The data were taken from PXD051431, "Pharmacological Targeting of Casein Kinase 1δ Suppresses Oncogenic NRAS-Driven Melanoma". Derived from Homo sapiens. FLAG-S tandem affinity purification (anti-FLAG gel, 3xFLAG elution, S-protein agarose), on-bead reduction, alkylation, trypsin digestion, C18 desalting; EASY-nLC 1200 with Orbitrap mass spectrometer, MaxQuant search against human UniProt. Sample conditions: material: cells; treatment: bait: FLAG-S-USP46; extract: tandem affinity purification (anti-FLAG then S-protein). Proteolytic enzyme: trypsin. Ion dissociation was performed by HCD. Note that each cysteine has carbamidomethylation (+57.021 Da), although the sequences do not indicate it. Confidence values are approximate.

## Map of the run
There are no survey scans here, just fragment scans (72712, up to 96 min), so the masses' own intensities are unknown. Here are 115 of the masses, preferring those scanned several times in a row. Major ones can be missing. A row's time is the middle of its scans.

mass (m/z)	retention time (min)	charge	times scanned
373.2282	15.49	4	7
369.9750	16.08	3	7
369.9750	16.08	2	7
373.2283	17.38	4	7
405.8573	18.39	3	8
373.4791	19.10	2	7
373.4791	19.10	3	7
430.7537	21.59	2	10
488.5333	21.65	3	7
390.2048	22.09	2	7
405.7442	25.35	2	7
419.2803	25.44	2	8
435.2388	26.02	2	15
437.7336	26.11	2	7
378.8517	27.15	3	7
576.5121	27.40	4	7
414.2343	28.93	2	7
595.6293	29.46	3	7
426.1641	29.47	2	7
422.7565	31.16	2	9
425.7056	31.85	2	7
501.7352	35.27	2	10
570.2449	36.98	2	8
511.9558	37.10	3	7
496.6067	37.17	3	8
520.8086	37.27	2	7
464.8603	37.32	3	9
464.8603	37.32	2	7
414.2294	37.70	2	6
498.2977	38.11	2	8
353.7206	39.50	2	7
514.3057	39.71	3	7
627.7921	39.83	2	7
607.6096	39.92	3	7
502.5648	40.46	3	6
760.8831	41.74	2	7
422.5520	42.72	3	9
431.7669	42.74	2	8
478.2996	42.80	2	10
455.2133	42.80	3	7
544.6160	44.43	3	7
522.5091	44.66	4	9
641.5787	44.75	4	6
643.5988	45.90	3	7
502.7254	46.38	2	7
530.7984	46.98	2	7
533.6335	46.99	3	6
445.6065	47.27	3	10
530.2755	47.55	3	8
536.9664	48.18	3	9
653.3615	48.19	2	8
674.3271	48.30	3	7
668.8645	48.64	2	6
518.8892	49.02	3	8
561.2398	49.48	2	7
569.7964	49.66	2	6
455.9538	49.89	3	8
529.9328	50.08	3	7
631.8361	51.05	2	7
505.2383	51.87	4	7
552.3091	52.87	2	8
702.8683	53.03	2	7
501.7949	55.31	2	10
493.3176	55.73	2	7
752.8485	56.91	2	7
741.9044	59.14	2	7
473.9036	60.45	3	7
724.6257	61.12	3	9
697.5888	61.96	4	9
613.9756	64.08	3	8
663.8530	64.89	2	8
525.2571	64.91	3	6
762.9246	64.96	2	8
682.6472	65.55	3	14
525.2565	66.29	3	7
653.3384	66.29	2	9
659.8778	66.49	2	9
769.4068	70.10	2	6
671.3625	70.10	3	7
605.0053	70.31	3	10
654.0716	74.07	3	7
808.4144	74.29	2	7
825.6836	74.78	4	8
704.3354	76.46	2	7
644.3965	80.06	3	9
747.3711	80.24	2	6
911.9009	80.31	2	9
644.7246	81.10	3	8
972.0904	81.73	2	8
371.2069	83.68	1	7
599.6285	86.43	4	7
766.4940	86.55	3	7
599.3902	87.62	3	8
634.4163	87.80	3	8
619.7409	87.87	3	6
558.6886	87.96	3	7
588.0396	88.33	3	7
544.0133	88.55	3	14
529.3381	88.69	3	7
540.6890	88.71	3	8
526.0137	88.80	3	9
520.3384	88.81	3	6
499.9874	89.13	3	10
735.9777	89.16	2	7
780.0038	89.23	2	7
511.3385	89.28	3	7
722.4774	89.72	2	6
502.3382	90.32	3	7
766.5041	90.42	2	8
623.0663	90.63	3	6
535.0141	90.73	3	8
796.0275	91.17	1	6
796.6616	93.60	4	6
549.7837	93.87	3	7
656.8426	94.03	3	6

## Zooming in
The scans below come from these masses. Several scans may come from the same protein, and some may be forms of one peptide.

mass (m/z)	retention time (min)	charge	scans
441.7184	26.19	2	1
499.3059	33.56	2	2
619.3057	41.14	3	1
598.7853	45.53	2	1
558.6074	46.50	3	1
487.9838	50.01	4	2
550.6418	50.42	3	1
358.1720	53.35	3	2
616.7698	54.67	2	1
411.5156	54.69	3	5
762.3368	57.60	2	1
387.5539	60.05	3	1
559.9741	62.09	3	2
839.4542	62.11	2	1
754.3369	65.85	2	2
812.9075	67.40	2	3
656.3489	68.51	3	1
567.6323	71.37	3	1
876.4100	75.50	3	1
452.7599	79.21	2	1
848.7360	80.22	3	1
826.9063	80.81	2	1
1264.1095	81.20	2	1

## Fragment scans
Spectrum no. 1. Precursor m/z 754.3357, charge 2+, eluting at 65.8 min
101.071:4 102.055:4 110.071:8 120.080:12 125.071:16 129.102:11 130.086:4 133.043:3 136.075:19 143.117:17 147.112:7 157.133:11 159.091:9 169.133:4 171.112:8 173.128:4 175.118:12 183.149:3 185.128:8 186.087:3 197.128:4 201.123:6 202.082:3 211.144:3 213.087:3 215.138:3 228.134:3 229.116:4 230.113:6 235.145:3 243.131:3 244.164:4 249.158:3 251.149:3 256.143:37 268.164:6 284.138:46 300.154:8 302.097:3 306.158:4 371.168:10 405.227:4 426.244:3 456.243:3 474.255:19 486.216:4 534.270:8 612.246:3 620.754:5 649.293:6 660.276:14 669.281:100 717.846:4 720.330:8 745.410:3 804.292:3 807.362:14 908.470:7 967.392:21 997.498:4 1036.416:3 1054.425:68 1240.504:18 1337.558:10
Identified fragments: {"Imm-E": 102.06, "Imm-C(cam)": 133.04, "a2": 143.12, "Imm-W": 159.09, "b2": 171.11, "y1": 175.12, "internal LP-CO": 183.15, "internal EV-CO": 201.12, "internal LP": 211.14, "internal EV": 229.12, "internal PW-CO": 256.14, "b3": 268.16, "internal PW": 284.14, "y2": 306.16, "internal PWS": 371.17, "y3": 405.23, "y4": 534.27, "y10-NH3++": 612.25, "y10++": 620.75, "y5": 649.29, "y11-H2O++": 660.28, "y11++": 669.28, "y6": 720.33, "y7": 807.36, "y8": 967.39, "y9-H2O": 1036.42, "y9": 1054.43, "y10": 1240.50, "y11": 1337.56}
Rank 1: GLPWSCSADEVMR, near certain

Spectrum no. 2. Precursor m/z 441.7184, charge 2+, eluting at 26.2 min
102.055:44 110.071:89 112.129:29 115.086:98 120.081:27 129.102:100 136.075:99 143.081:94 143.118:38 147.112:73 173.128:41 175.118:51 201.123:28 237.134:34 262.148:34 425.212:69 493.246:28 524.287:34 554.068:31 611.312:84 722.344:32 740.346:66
Identified fragments: {"Imm-E": 102.06, "a2": 115.09, "Imm-Y": 136.08, "b2": 143.08, "y1": 175.12, "y2": 262.15, "y3": 425.21, "y4": 524.29, "y5": 611.31, "y6-H2O": 722.34}
Rank 1: AAESVYSR, near certain

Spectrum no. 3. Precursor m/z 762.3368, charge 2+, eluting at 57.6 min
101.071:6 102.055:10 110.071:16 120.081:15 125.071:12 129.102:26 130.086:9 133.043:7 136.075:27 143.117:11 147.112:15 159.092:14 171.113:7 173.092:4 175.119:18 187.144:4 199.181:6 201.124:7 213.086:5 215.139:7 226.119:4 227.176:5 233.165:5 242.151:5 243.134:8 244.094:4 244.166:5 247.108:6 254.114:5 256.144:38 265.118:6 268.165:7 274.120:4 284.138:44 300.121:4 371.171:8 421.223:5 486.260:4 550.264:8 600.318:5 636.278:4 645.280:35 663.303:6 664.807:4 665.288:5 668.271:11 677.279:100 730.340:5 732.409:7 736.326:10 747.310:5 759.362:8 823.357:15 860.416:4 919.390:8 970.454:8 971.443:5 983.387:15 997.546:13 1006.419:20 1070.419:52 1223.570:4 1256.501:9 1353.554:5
Relative to scan 1, this peptide measures about 16.00 Da heavier. Recurring here: scan 1's b2, b3 and y1. Shifted by that mass: scan 1's y3 to 421.22, y4 to 550.26, y5 to 665.29, y6 to 736.33, y7 to 823.36.
Identified fragments: {"Imm-E": 102.06, "Imm-C(cam)": 133.04, "a2": 143.12, "Imm-W": 159.09, "b2": 171.11, "y1": 175.12, "b3": 268.17, "internal PWS": 371.17, "y3": 421.22, "y4": 550.26, "y11-CH4SO++": 645.28, "y5": 665.29, "y11-H2O++": 668.27, "y11++": 677.28, "y6": 736.33, "y7-CH4SO": 759.36, "y7": 823.36, "y8-CH4SO": 919.39, "y8": 983.39, "y9-CH4SO": 1006.42, "y9": 1070.42, "y10": 1256.50, "y11": 1353.55}
Rank 1: GLPWSCSADEVM[Oxidation]R, near certain

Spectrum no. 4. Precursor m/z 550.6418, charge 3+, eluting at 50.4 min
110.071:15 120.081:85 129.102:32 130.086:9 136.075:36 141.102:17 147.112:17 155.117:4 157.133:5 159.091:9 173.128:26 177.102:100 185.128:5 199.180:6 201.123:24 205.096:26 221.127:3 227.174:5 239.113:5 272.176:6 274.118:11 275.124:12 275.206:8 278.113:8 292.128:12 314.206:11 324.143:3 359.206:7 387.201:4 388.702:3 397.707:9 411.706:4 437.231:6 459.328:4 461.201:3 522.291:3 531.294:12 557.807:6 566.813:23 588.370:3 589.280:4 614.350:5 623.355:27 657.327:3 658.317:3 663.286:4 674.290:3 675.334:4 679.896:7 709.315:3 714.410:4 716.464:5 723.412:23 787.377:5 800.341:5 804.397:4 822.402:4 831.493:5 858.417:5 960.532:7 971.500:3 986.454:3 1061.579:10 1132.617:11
Identified fragments: {"Imm-F": 120.08, "y1-H2O": 129.10, "y1-NH3": 130.09, "y1": 147.11, "internal LA-CO": 157.13, "internal SL-CO": 173.13, "a2": 177.10, "internal LA": 185.13, "internal LL-CO": 199.18, "internal SL": 201.12, "b2": 205.10, "internal LL": 227.17, "b3-H2O": 274.12, "y2": 275.21, "b3": 292.13, "internal SLL": 314.21, "b4-H2O": 387.20, "y4": 459.33, "y9-H2O++": 522.29, "y9++": 531.29, "y10-H2O++": 557.81, "y10++": 566.81, "y5": 588.37, "y11-H2O++": 614.35, "y11++": 623.36, "y12++": 679.90, "y13-H2O++": 714.41, "y6": 716.46, "y13++": 723.41, "y7": 831.49, "y8": 960.53, "y9": 1061.58, "y10": 1132.62}
Rank 1: GFSLLATEDKEALKK, near certain

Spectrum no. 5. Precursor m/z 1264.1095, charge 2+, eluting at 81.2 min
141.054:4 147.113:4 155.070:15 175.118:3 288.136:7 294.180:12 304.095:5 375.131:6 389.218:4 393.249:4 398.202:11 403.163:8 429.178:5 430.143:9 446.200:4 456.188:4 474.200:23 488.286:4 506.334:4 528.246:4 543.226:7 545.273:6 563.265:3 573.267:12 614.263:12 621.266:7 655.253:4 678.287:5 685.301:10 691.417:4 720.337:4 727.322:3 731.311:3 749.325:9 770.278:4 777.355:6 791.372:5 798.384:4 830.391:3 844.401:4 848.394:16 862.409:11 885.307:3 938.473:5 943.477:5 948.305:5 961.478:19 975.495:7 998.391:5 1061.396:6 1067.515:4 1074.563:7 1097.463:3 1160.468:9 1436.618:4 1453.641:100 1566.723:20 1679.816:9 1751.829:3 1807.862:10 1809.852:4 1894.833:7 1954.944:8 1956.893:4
Identified fragments: {"y1": 147.11, "internal GMV": 288.14, "y2": 294.18, "internal DGM": 304.10, "internal ADGM": 375.13, "internal FGAL": 389.22, "y3": 393.25, "internal DGMV": 403.16, "b5-H2O": 456.19, "b5": 474.20, "internal QLVF": 488.29, "y4": 506.33, "a6": 545.27, "b6": 573.27, "y6": 691.42, "b7": 720.34, "y12++": 727.32, "b8": 777.36, "b9-H2O": 830.39, "b9": 848.39, "y8": 938.47, "b10": 961.48, "y9": 1067.52, "b11": 1074.56, "y12-NH3": 1436.62, "y12": 1453.64, "y13": 1566.72, "y14": 1679.82, "y16": 1807.86, "y17": 1954.94}
Rank 1: VADGMVFGALLPCEECSGQLVFK, near certain

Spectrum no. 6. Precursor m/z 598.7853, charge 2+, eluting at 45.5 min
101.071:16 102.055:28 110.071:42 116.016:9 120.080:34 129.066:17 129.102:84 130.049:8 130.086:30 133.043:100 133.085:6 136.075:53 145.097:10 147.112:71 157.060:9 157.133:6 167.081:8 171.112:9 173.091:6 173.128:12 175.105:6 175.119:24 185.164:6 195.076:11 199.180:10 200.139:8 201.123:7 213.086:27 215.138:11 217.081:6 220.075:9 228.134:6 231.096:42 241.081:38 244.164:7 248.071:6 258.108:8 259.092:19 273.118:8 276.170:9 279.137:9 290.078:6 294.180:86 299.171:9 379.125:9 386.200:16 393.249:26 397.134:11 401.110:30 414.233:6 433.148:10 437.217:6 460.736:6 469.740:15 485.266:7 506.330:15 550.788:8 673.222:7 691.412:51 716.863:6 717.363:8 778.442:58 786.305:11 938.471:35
Relative to scan 5, this peptide measures about 1330.65 Da lighter. The peaks in common include that scan's y1, y2, y3, y4, y6 and y8.
Identified fragments: {"Imm-Q": 101.07, "a1": 102.06, "Imm-F": 120.08, "y1-H2O": 129.10, "y1-NH3": 130.09, "Imm-C(cam)": 133.04, "y1": 147.11, "internal CS-CO": 220.08, "a2": 231.10, "b2-H2O": 241.08, "internal CS": 248.07, "b2": 259.09, "internal SGQ": 273.12, "y2-H2O": 276.17, "internal EC": 290.08, "y2": 294.18, "internal GQL": 299.17, "internal SGQL": 386.20, "y3": 393.25, "b3-H2O": 401.11, "internal CSGQ": 433.15, "y8-H2O++": 460.74, "y8++": 469.74, "y4": 506.33, "b6-H2O": 673.22, "y6": 691.41, "y7": 778.44, "b7-H2O": 786.31, "y8": 938.47}
Rank 1: EECSGQLVFK, near certain

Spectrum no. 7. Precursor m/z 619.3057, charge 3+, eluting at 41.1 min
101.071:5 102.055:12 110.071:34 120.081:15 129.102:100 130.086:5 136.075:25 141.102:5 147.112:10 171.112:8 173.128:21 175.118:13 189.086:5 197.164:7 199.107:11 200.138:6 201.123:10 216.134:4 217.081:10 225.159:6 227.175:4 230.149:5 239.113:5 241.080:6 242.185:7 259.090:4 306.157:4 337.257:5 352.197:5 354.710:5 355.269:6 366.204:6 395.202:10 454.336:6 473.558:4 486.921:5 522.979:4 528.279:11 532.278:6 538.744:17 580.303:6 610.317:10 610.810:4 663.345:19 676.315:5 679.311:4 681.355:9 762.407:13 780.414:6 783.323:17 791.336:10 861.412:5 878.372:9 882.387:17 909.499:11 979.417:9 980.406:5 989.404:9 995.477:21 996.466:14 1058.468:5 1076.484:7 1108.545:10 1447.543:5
Identified fragments: {"Imm-Q": 101.07, "Imm-E": 102.06, "Imm-H": 110.07, "y1-H2O": 129.10, "y1-NH3": 130.09, "y1": 147.11, "b2": 239.11, "b3": 352.20, "y10++": 538.74, "b5": 580.30, "b6-H2O": 663.35, "y6": 676.32, "b6": 681.36, "b7-H2O": 762.41, "b7": 780.41, "y7": 791.34, "y8": 878.37, "y9": 979.42, "y10-H2O": 1058.47, "y10": 1076.48}
Rank 1: THIEVTVPTSN[Deamidated]GDQTQK, very likely

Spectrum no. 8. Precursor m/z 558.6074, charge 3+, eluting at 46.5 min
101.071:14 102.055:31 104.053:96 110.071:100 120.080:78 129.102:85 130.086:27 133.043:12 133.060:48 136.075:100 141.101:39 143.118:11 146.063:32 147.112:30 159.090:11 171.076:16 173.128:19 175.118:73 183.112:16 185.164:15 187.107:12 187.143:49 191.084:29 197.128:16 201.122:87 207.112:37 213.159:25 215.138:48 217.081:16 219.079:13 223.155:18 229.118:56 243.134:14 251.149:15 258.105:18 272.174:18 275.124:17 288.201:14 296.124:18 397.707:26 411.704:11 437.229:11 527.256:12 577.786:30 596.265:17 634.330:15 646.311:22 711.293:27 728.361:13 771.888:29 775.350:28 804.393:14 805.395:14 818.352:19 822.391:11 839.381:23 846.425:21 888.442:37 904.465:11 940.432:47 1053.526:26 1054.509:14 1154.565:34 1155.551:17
Identified fragments: {"Imm-E": 102.06, "Imm-M": 104.05, "Imm-Y": 136.08, "y1": 175.12, "a2": 191.08, "b2": 219.08, "y8++": 527.26, "y9++": 577.79, "y4": 596.27, "y10++": 634.33, "y5": 711.29, "y12++": 728.36, "y13++": 771.89, "y6": 839.38, "y7": 940.43, "y8": 1053.53, "y9": 1154.57}
Rank 1: MSSTLTLTKDEYER, near certain

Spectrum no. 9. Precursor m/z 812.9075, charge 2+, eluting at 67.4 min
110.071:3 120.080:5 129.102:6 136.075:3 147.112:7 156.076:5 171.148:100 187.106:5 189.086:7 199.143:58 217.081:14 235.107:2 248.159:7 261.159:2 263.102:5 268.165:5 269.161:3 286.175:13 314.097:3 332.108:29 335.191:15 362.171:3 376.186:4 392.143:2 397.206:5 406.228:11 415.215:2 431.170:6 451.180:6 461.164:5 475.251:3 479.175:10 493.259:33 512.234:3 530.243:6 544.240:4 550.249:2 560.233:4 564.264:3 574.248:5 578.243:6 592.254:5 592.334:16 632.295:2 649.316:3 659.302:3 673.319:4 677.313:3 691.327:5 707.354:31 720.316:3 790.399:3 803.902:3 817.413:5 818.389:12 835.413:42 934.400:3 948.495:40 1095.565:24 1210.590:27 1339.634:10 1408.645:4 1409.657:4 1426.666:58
Identified fragments: {"Imm-F": 120.08, "y1-H2O": 129.10, "y1": 147.11, "a2": 171.15, "internal VS": 187.11, "internal ST": 189.09, "b2": 199.14, "internal SE": 217.08, "internal DF-CO": 235.11, "y2": 248.16, "internal FL": 261.16, "internal DF": 263.10, "b3-H2O": 268.17, "b3": 286.18, "internal SED-H2O": 314.10, "internal SED": 332.11, "y3": 335.19, "internal DFL": 376.19, "internal EDF": 392.14, "b4-H2O": 397.21, "y4": 406.23, "b4": 415.22, "y5-H2O": 475.25, "internal SEDF": 479.18, "y5": 493.26, "b5-H2O": 512.23, "b5": 530.24, "a6": 649.32, "b6-H2O": 659.30, "b6": 677.31, "y7": 707.35, "b7": 790.40, "p-H2O++": 803.90, "y8-NH3": 818.39, "y8": 835.41, "y9": 948.50, "y10": 1095.57, "y11": 1210.59, "y12": 1339.63, "y13-H2O": 1408.65, "y13-H2O M+1": 1409.66, "y13": 1426.67}
Rank 1: VVSEDFLQDVSASTK, near certain

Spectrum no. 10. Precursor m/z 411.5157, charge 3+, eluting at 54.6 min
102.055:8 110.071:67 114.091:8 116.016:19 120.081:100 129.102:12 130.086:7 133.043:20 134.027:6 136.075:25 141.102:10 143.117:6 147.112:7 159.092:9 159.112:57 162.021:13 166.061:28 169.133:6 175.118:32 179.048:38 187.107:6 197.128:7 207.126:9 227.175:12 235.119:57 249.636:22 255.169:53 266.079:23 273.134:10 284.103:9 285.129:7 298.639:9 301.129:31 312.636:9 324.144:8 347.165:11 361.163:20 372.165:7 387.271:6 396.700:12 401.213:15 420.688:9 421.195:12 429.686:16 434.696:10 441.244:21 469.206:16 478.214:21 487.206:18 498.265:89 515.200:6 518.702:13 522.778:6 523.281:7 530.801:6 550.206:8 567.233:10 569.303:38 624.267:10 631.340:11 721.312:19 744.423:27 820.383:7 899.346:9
Identified fragments: {"Imm-H": 110.07, "Imm-F": 120.08, "Imm-C(cam)": 133.04, "Imm-Y": 136.08, "Imm-W": 159.09, "a2": 169.13, "y1": 179.05, "b2": 197.13, "y2": 266.08, "internal HFS": 372.17, "internal PHW": 421.20, "internal HWY": 487.21, "y7++": 518.70, "y4": 550.21, "y8++": 567.23, "internal HWYH": 624.27, "b6": 820.38, "y6": 899.35}
Rank 1: VPHWYHFSC, near certain

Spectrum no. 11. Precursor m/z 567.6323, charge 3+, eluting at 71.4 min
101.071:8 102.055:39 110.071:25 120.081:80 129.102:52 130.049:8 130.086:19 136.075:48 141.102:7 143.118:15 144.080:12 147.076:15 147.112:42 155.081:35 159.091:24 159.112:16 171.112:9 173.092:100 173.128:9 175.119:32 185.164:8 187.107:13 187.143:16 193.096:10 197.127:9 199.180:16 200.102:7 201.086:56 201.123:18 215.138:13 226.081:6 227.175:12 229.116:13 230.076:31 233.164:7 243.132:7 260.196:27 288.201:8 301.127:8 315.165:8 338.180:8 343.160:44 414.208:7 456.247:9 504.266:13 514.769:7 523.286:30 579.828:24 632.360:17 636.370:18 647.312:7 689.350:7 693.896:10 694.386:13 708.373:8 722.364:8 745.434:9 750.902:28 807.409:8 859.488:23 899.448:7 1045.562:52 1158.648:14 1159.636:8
Identified fragments: {"Imm-E": 102.06, "y1-H2O": 129.10, "y1-NH3": 130.09, "y1": 147.11, "Imm-W": 159.09, "a2": 173.09, "internal LI-CO": 199.18, "b2": 201.09, "internal DL-CO": 201.12, "internal EL-CO": 215.14, "internal LI": 227.18, "internal DL": 229.12, "internal ND": 230.08, "internal EL": 243.13, "y2": 260.20, "internal WN": 301.13, "internal NDL": 343.16, "internal NDLI": 456.25, "y4": 504.27, "y8-NH3++": 514.77, "y8++": 523.29, "y9++": 579.83, "y5": 632.36, "y10++": 636.37, "y12++": 750.90, "y7": 859.49, "y8": 1045.56, "y9": 1158.65}
Rank 1: AQ[Deamidated]NDLIWNIKDELK, very likely

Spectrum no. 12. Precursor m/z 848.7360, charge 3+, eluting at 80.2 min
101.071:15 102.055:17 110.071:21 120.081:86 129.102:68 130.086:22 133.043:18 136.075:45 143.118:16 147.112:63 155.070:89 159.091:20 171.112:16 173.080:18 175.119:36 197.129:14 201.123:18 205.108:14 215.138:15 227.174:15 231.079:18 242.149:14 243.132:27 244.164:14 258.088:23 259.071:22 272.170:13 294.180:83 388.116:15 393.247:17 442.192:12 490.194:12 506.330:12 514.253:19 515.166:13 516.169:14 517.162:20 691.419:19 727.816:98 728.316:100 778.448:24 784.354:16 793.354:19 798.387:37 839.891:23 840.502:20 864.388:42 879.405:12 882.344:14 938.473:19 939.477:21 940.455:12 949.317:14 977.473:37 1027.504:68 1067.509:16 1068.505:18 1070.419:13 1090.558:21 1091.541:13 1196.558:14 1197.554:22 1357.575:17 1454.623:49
Identified fragments: none made
Rank 1: no confident match

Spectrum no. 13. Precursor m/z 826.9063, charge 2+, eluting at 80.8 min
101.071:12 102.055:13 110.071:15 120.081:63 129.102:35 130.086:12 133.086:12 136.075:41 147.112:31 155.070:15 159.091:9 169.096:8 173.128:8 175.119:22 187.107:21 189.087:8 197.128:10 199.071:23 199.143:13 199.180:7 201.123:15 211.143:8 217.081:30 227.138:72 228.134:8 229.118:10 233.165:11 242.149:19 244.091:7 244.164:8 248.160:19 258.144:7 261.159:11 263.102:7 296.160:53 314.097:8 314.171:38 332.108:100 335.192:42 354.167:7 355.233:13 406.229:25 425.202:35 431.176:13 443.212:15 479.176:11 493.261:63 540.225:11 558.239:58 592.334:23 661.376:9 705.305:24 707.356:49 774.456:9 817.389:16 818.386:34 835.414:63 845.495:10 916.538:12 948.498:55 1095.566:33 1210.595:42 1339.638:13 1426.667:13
Against scan 9, this peptide measures about 28.00 Da heavier. Shared peaks include scan 9's y5, y7, y8, y9, y10, y11, y12 and y13. Moved by the same mass: scan 9's b2 to 227.14, b3 to 314.17, b4 to 443.21, b5 to 558.24, b6 to 705.31.
Identified fragments: {"Imm-Q": 101.07, "Imm-E": 102.06, "Imm-F": 120.08, "y1-H2O": 129.10, "y1-NH3": 130.09, "y1": 147.11, "internal VS-H2O": 169.10, "internal VS": 187.11, "internal ST": 189.09, "internal SE-H2O": 199.07, "a2": 199.14, "internal SE": 217.08, "b2": 227.14, "internal FL-CO": 233.17, "internal LQ": 242.15, "internal QD": 244.09, "y2": 248.16, "internal VSA": 258.14, "internal FL": 261.16, "internal DF": 263.10, "b3-H2O": 296.16, "internal SED-H2O": 314.10, "b3": 314.17, "internal SED": 332.11, "y3": 335.19, "y4": 406.23, "b4-H2O": 425.20, "internal VSED": 431.18, "b4": 443.21, "internal SEDF": 479.18, "y5": 493.26, "b5-H2O": 540.23, "b5": 558.24, "y6": 592.33, "b6": 705.31, "y7": 707.36, "b7": 818.39, "y8": 835.41, "y9": 948.50, "y10": 1095.57, "y11": 1210.60, "y12": 1339.64, "y13": 1426.67}
Rank 1: [Formyl]-VVSEDFLQDVSASTK, very likely

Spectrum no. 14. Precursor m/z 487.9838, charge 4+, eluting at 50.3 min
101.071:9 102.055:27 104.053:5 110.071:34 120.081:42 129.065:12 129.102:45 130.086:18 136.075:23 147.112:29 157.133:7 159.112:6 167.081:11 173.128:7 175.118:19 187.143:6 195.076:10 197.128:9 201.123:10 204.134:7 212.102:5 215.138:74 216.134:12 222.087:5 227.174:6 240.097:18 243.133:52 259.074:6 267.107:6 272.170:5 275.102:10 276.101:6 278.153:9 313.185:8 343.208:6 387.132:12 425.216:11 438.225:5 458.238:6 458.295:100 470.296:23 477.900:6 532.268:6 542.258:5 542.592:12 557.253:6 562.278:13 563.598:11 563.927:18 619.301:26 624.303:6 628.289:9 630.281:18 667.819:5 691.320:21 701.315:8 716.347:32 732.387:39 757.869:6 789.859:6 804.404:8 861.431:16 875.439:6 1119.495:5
Identified fragments: {"Imm-Q": 101.07, "Imm-E": 102.06, "Imm-M": 104.05, "Imm-H": 110.07, "Imm-F": 120.08, "y1-H2O": 129.10, "y1-NH3": 130.09, "y1": 147.11, "a2": 215.14, "b2": 243.13, "y2": 278.15, "internal PSK": 313.19, "y3": 425.22, "y7++": 438.23, "y12+++": 477.90, "internal PSKED": 557.25, "y4": 562.28, "y10++": 624.30, "internal PSKEDA": 628.29, "y11++": 667.82, "y5": 691.32, "y12++": 716.35, "y13-CH4SO++": 757.87, "y13++": 789.86, "y6": 804.40, "y7": 875.44}
Rank 1: LEQM[Oxidation]PSKEDAIEHFMK, near certain

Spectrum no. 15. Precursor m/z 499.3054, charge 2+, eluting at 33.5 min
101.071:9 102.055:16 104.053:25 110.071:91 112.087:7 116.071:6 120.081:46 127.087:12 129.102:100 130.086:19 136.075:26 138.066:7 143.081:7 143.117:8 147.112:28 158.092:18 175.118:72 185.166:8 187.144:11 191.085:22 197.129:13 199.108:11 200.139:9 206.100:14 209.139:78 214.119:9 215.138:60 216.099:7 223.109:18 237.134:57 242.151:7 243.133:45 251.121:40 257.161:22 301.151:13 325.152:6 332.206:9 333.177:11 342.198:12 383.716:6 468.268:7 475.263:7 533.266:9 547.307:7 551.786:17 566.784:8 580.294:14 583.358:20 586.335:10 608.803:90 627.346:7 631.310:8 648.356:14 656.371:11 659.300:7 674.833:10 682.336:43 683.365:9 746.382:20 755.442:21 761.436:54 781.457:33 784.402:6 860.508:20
Identified fragments: none made
Rank 1: no reliable match

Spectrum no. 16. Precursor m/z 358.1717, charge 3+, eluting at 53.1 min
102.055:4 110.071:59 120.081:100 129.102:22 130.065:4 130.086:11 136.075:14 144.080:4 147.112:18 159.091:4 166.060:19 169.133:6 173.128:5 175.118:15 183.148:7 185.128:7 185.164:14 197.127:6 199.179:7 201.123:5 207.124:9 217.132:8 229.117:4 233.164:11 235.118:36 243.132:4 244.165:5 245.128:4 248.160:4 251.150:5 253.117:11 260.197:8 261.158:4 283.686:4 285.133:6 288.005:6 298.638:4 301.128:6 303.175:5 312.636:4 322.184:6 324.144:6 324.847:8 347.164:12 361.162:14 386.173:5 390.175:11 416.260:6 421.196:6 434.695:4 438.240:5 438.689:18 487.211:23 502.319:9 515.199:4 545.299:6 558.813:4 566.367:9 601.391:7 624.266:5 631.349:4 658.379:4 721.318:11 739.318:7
Compared with scan 10, the neutral mass is about 160.03 Da lighter. The peaks in common include scan 10's b2. Shifted by that mass, divided by the ion's charge: that scan's y4 to 390.18 (y3 here), y6 to 739.32 (y5 here), y7++ to 438.69 (y6++ here), y8++ to 487.21 (y7++ here).
Identified fragments: {"Imm-H": 110.07, "Imm-F": 120.08, "Imm-Y": 136.08, "Imm-W": 159.09, "a2": 169.13, "b2": 197.13, "internal PH-CO": 207.12, "internal PH": 235.12, "y2": 253.12, "internal HF": 285.13, "internal YH": 301.13, "internal HW": 324.14, "y3": 390.18, "internal PHW": 421.20, "y6++": 438.69, "y7++": 487.21, "internal HWYH": 624.27, "internal PHWYH": 721.32, "y5": 739.32}
Rank 1: VPHWYHFS, likely

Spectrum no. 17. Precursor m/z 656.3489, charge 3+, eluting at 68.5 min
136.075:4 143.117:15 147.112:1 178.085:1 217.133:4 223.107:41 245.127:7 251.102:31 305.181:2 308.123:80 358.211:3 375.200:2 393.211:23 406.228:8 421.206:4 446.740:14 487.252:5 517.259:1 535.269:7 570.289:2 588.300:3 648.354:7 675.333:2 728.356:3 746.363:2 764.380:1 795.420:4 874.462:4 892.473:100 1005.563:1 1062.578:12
Identified fragments: {"Imm-Y": 136.08, "y1": 147.11, "internal PF-CO": 217.13, "internal SY-CO": 223.11, "internal PF": 245.13, "internal SY": 251.10, "y3": 305.18, "internal SYG": 308.12, "internal IPF": 358.21, "y4": 406.23, "internal SYGI": 421.21, "y8++": 446.74, "internal PFIE": 487.25, "y5-H2O": 517.26, "y5": 535.27, "internal PFIET": 588.30, "y6": 648.35, "internal PFIETS": 675.33, "y7": 795.42, "y8-H2O": 874.46, "y8": 892.47, "y9": 1005.56, "y10": 1062.58}
Rank 1: AQDLARSYGIPFIETSAK, near certain

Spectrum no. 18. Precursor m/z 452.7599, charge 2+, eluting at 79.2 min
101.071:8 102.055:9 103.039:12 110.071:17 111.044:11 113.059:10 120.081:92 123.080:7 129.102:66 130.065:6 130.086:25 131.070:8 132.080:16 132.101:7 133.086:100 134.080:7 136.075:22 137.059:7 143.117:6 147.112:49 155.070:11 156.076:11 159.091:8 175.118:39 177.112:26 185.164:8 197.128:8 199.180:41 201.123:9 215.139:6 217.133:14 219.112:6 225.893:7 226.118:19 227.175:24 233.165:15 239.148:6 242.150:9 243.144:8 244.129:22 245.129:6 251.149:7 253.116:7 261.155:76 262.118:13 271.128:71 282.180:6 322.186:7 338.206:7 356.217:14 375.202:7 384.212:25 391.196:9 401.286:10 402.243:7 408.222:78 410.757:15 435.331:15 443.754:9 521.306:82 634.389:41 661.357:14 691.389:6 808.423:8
Identified fragments: {"Imm-E": 102.06, "Imm-F": 120.08, "y1-H2O": 129.10, "y1-NH3": 130.09, "y1": 147.11, "internal LL-CO": 199.18, "internal LL": 227.18, "y2-H2O": 243.14, "y2-NH3": 244.13, "b2-H2O": 253.12, "y2": 261.16, "internal FN": 262.12, "b2": 271.13, "a3": 356.22, "internal IFN": 375.20, "b3": 384.21, "y3-NH3": 391.20, "y3": 408.22, "p-H2O++": 443.75, "y4": 521.31, "y5": 634.39}
Rank 1: [Formyl]-ELLIFNK, very likely

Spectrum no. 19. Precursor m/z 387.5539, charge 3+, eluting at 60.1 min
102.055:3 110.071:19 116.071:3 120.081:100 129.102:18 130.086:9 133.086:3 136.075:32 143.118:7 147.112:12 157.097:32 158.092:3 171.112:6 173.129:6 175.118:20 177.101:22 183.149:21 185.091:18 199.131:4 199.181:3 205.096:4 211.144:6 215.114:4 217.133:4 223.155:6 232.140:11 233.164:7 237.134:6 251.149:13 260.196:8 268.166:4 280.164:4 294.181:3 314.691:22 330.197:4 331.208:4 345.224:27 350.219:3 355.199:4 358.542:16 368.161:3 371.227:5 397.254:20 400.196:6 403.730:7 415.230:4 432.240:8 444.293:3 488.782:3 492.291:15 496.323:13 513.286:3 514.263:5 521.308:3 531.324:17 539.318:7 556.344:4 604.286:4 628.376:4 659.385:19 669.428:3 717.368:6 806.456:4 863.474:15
Identified fragments: {"Imm-H": 110.07, "Imm-F": 120.08, "y1-H2O": 129.10, "y1-NH3": 130.09, "Imm-Y": 136.08, "internal LG-CO": 143.12, "y1": 147.11, "a2": 157.10, "internal LG": 171.11, "internal GF-CO": 177.10, "internal PL-CO": 183.15, "b2": 185.09, "y3++": 199.13, "internal GF": 205.10, "internal PL": 211.14, "internal HL-CO": 223.16, "internal VH": 237.13, "internal HL": 251.15, "y2": 260.20, "internal PLG": 268.17, "b3-H2O": 280.16, "y5++": 330.20, "internal VHL": 350.22, "b4": 355.20, "y9+++": 358.54, "internal GFY": 368.16, "y3": 397.25, "internal YVH": 400.20, "y6++": 403.73, "internal PLGF": 415.23, "y7++": 432.24, "y8++": 488.78, "y4": 496.32, "y5": 659.39, "y6": 806.46, "y7": 863.47}
Rank 1: SPLGFYVHLK, near certain

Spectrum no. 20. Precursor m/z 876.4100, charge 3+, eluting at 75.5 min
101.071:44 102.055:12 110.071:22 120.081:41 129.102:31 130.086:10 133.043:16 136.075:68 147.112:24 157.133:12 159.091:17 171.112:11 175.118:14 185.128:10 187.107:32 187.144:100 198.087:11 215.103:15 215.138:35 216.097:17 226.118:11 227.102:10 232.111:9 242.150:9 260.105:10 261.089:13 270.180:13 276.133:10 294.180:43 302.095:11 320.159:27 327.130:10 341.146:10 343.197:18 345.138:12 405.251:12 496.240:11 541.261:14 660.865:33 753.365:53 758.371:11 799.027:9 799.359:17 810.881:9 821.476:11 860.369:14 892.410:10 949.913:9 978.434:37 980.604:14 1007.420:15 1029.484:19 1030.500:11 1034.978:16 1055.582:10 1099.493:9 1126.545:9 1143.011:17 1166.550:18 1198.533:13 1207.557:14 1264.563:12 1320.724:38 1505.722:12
Identified fragments: {"Imm-Q": 101.07, "Imm-E": 102.06, "Imm-H": 110.07, "Imm-F": 120.08, "y1-H2O": 129.10, "y1-NH3": 130.09, "Imm-Y": 136.08, "y1": 147.11, "internal LG": 171.11, "internal VS": 187.11, "a2": 187.14, "internal QS-H2O": 198.09, "internal VD": 215.10, "b2": 215.14, "internal QS": 216.10, "internal PE": 227.10, "internal IQ": 242.15, "y2": 294.18, "internal QSE-H2O": 327.13, "b3": 343.20, "internal QSE": 345.14, "y4": 496.24, "b5-H2O": 541.26, "y13++": 753.37, "y6": 758.37, "y14++": 810.88, "y15++": 892.41, "y16++": 949.91, "y17++": 978.43, "y9": 1029.48, "y18++": 1034.98, "y19++": 1099.49, "y20++": 1143.01, "y10": 1166.55, "y21-NH3++": 1198.53, "y13": 1505.72}
Rank 1: TIQSELGDYDPELHGVDYVSDFK, near certain

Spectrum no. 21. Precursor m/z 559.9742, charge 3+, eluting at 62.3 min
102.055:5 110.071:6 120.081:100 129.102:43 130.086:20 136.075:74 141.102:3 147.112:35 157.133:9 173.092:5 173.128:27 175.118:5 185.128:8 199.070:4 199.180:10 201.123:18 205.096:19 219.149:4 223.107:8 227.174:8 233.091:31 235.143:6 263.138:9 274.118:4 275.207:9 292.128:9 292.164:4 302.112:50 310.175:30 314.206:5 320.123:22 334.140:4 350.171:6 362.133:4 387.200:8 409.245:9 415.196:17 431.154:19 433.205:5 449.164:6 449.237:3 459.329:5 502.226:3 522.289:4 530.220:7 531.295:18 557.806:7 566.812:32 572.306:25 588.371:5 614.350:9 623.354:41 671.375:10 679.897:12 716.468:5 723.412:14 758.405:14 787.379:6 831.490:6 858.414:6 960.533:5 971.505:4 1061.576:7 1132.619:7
Relative to scan 4, this peptide measures about 28.00 Da heavier. The peaks in common include scan 4's y8, y9, y9++, y10, y10++, y11++, y12++ and y13++. Moved by the same mass: that scan's b2 to 233.09, b3 to 320.12.
Identified fragments: {"Imm-E": 102.06, "Imm-F": 120.08, "y1-H2O": 129.10, "y1-NH3": 130.09, "y1": 147.11, "internal LA-CO": 157.13, "internal AT": 173.09, "internal SL-CO": 173.13, "internal LA": 185.13, "internal LL-CO": 199.18, "internal SL": 201.12, "a2": 205.10, "internal LL": 227.17, "b2": 233.09, "y2": 275.21, "a3": 292.13, "b3-H2O": 302.11, "internal SLL": 314.21, "b3": 320.12, "b4-H2O": 415.20, "b4": 433.21, "y4": 459.33, "y9-H2O++": 522.29, "y9++": 531.30, "y10-H2O++": 557.81, "y10++": 566.81, "y5": 588.37, "y11-H2O++": 614.35, "y11++": 623.35, "y12++": 679.90, "y6": 716.47, "y13++": 723.41, "y7": 831.49, "y8": 960.53, "y9": 1061.58, "y10": 1132.62}
Rank 1: [Formyl]-GFSLLATEDKEALKK, likely

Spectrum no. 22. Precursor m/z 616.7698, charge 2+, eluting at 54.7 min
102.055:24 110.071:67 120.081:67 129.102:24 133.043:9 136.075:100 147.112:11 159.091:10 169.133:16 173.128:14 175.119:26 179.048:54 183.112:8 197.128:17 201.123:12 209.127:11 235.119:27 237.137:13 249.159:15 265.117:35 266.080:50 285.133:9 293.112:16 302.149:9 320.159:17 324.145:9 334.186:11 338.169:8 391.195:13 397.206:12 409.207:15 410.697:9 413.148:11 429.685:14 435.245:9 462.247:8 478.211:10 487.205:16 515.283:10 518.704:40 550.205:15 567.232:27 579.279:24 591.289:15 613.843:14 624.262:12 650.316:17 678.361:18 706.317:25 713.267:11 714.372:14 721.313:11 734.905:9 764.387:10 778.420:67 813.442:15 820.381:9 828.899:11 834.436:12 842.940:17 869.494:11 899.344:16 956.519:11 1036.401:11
Same neutral mass as scan 10, at another charge and at about the same time. Recurring here: that scan's b2, b6, y1, y2, y4, y6, y7++ and y8++.
Identified fragments: {"Imm-H": 110.07, "Imm-F": 120.08, "Imm-C(cam)": 133.04, "Imm-Y": 136.08, "Imm-W": 159.09, "a2": 169.13, "y1": 179.05, "b2": 197.13, "internal PH": 235.12, "y2": 266.08, "internal HF": 285.13, "internal HW": 324.15, "b3": 334.19, "b6++": 410.70, "y3": 413.15, "internal HWY": 487.21, "y7++": 518.70, "y4": 550.21, "y8++": 567.23, "internal HWYH": 624.26, "y5": 713.27, "internal PHWYH": 721.31, "b6": 820.38, "y6": 899.34, "y7": 1036.40}
Rank 1: VPHWYHFSC, near certain

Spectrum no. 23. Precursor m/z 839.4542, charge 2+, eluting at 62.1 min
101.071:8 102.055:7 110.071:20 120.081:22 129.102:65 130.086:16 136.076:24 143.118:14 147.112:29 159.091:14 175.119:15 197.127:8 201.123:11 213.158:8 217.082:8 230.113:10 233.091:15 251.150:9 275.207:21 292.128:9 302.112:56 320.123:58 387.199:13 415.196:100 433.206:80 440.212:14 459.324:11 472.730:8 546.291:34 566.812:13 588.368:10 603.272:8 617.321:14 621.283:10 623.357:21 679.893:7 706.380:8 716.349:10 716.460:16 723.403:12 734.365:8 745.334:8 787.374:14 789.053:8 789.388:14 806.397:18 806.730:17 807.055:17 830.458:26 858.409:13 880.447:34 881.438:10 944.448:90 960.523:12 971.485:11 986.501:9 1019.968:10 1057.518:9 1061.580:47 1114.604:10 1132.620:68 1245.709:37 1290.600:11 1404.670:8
Compared with scan 4, this peptide measures about 27.99 Da heavier. Shared peaks include that scan's y6, y8, y9, y10, y10++, y11++, y12++ and y13++. Shifted by that mass: that scan's b2 to 233.09, b3 to 320.12.
Identified fragments: {"Imm-E": 102.06, "Imm-F": 120.08, "y1-H2O": 129.10, "y1-NH3": 130.09, "y1": 147.11, "internal SL": 201.12, "b2": 233.09, "y2": 275.21, "a3": 292.13, "b3-H2O": 302.11, "b3": 320.12, "b4-H2O": 415.20, "b4": 433.21, "y4": 459.32, "b5": 546.29, "y10++": 566.81, "y5": 588.37, "b6": 617.32, "y11++": 623.36, "y12++": 679.89, "y6": 716.46, "y13++": 723.40, "p-H2O++": 830.46, "b9-H2O": 944.45, "y8": 960.52, "y9": 1061.58, "y10-H2O": 1114.60, "y10": 1132.62, "y11": 1245.71, "b12": 1290.60}
Rank 1: [Formyl]-GFSLLATEDKEALKK, very likely

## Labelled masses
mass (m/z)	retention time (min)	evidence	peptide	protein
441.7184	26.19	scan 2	AAESVYSR	ATP6V0A2
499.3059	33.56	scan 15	unknown	-
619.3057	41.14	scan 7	THIEVTVPTSN[Deamidated]GDQTQK	EPB41
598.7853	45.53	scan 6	EECSGQLVFK	PARP1
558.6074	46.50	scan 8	MSSTLTLTKDEYER	-
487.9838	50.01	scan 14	LEQM[Oxidation]PSKEDAIEHFMK	PARP1
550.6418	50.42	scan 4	GFSLLATEDKEALKK	PARP1
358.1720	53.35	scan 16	VPHWYHFS (uncertain)	PARP1, if the peptide is right
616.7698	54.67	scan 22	VPHWYHFSC	PARP1
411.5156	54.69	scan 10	VPHWYHFSC	PARP1
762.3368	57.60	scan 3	GLPWSCSADEVM[Oxidation]R	HNRNPH2
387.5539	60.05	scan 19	SPLGFYVHLK	RBM12B
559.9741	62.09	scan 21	[Formyl]-GFSLLATEDKEALKK (uncertain)	PARP1, if the peptide is right
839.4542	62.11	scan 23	[Formyl]-GFSLLATEDKEALKK	PARP1
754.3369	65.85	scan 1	GLPWSCSADEVMR	HNRNPH2
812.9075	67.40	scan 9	VVSEDFLQDVSASTK	PARP1
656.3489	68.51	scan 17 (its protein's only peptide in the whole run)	AQDLARSYGIPFIETSAK	KRAS (rests on one peptide)
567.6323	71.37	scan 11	AQ[Deamidated]NDLIWNIKDELK	PARP1
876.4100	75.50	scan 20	TIQSELGDYDPELHGVDYVSDFK	EPB41
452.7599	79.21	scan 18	[Formyl]-ELLIFNK	PARP1
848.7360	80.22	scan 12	unknown	-
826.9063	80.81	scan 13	[Formyl]-VVSEDFLQDVSASTK	PARP1
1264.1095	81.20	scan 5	VADGMVFGALLPCEECSGQLVFK	PARP1

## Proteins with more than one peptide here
- Scans 4, 5, 6, 9, 10, 11, 13, 14, 18, 22 and 23: 8 peptides of Poly [ADP-ribose] polymerase 1 (PARP1, P09874). These scans cover residues 48-56, 183-197, 240-253, 263-269, 283-305, 453-467 and 601-616 of its 1014 residues. Scans 16 and 21 may belong here too.
- Scans 7 and 20: 2 peptides of Protein 4.1 (EPB41, P11171). These scans cover residues 332-354 and 619-635 of its 864 residues.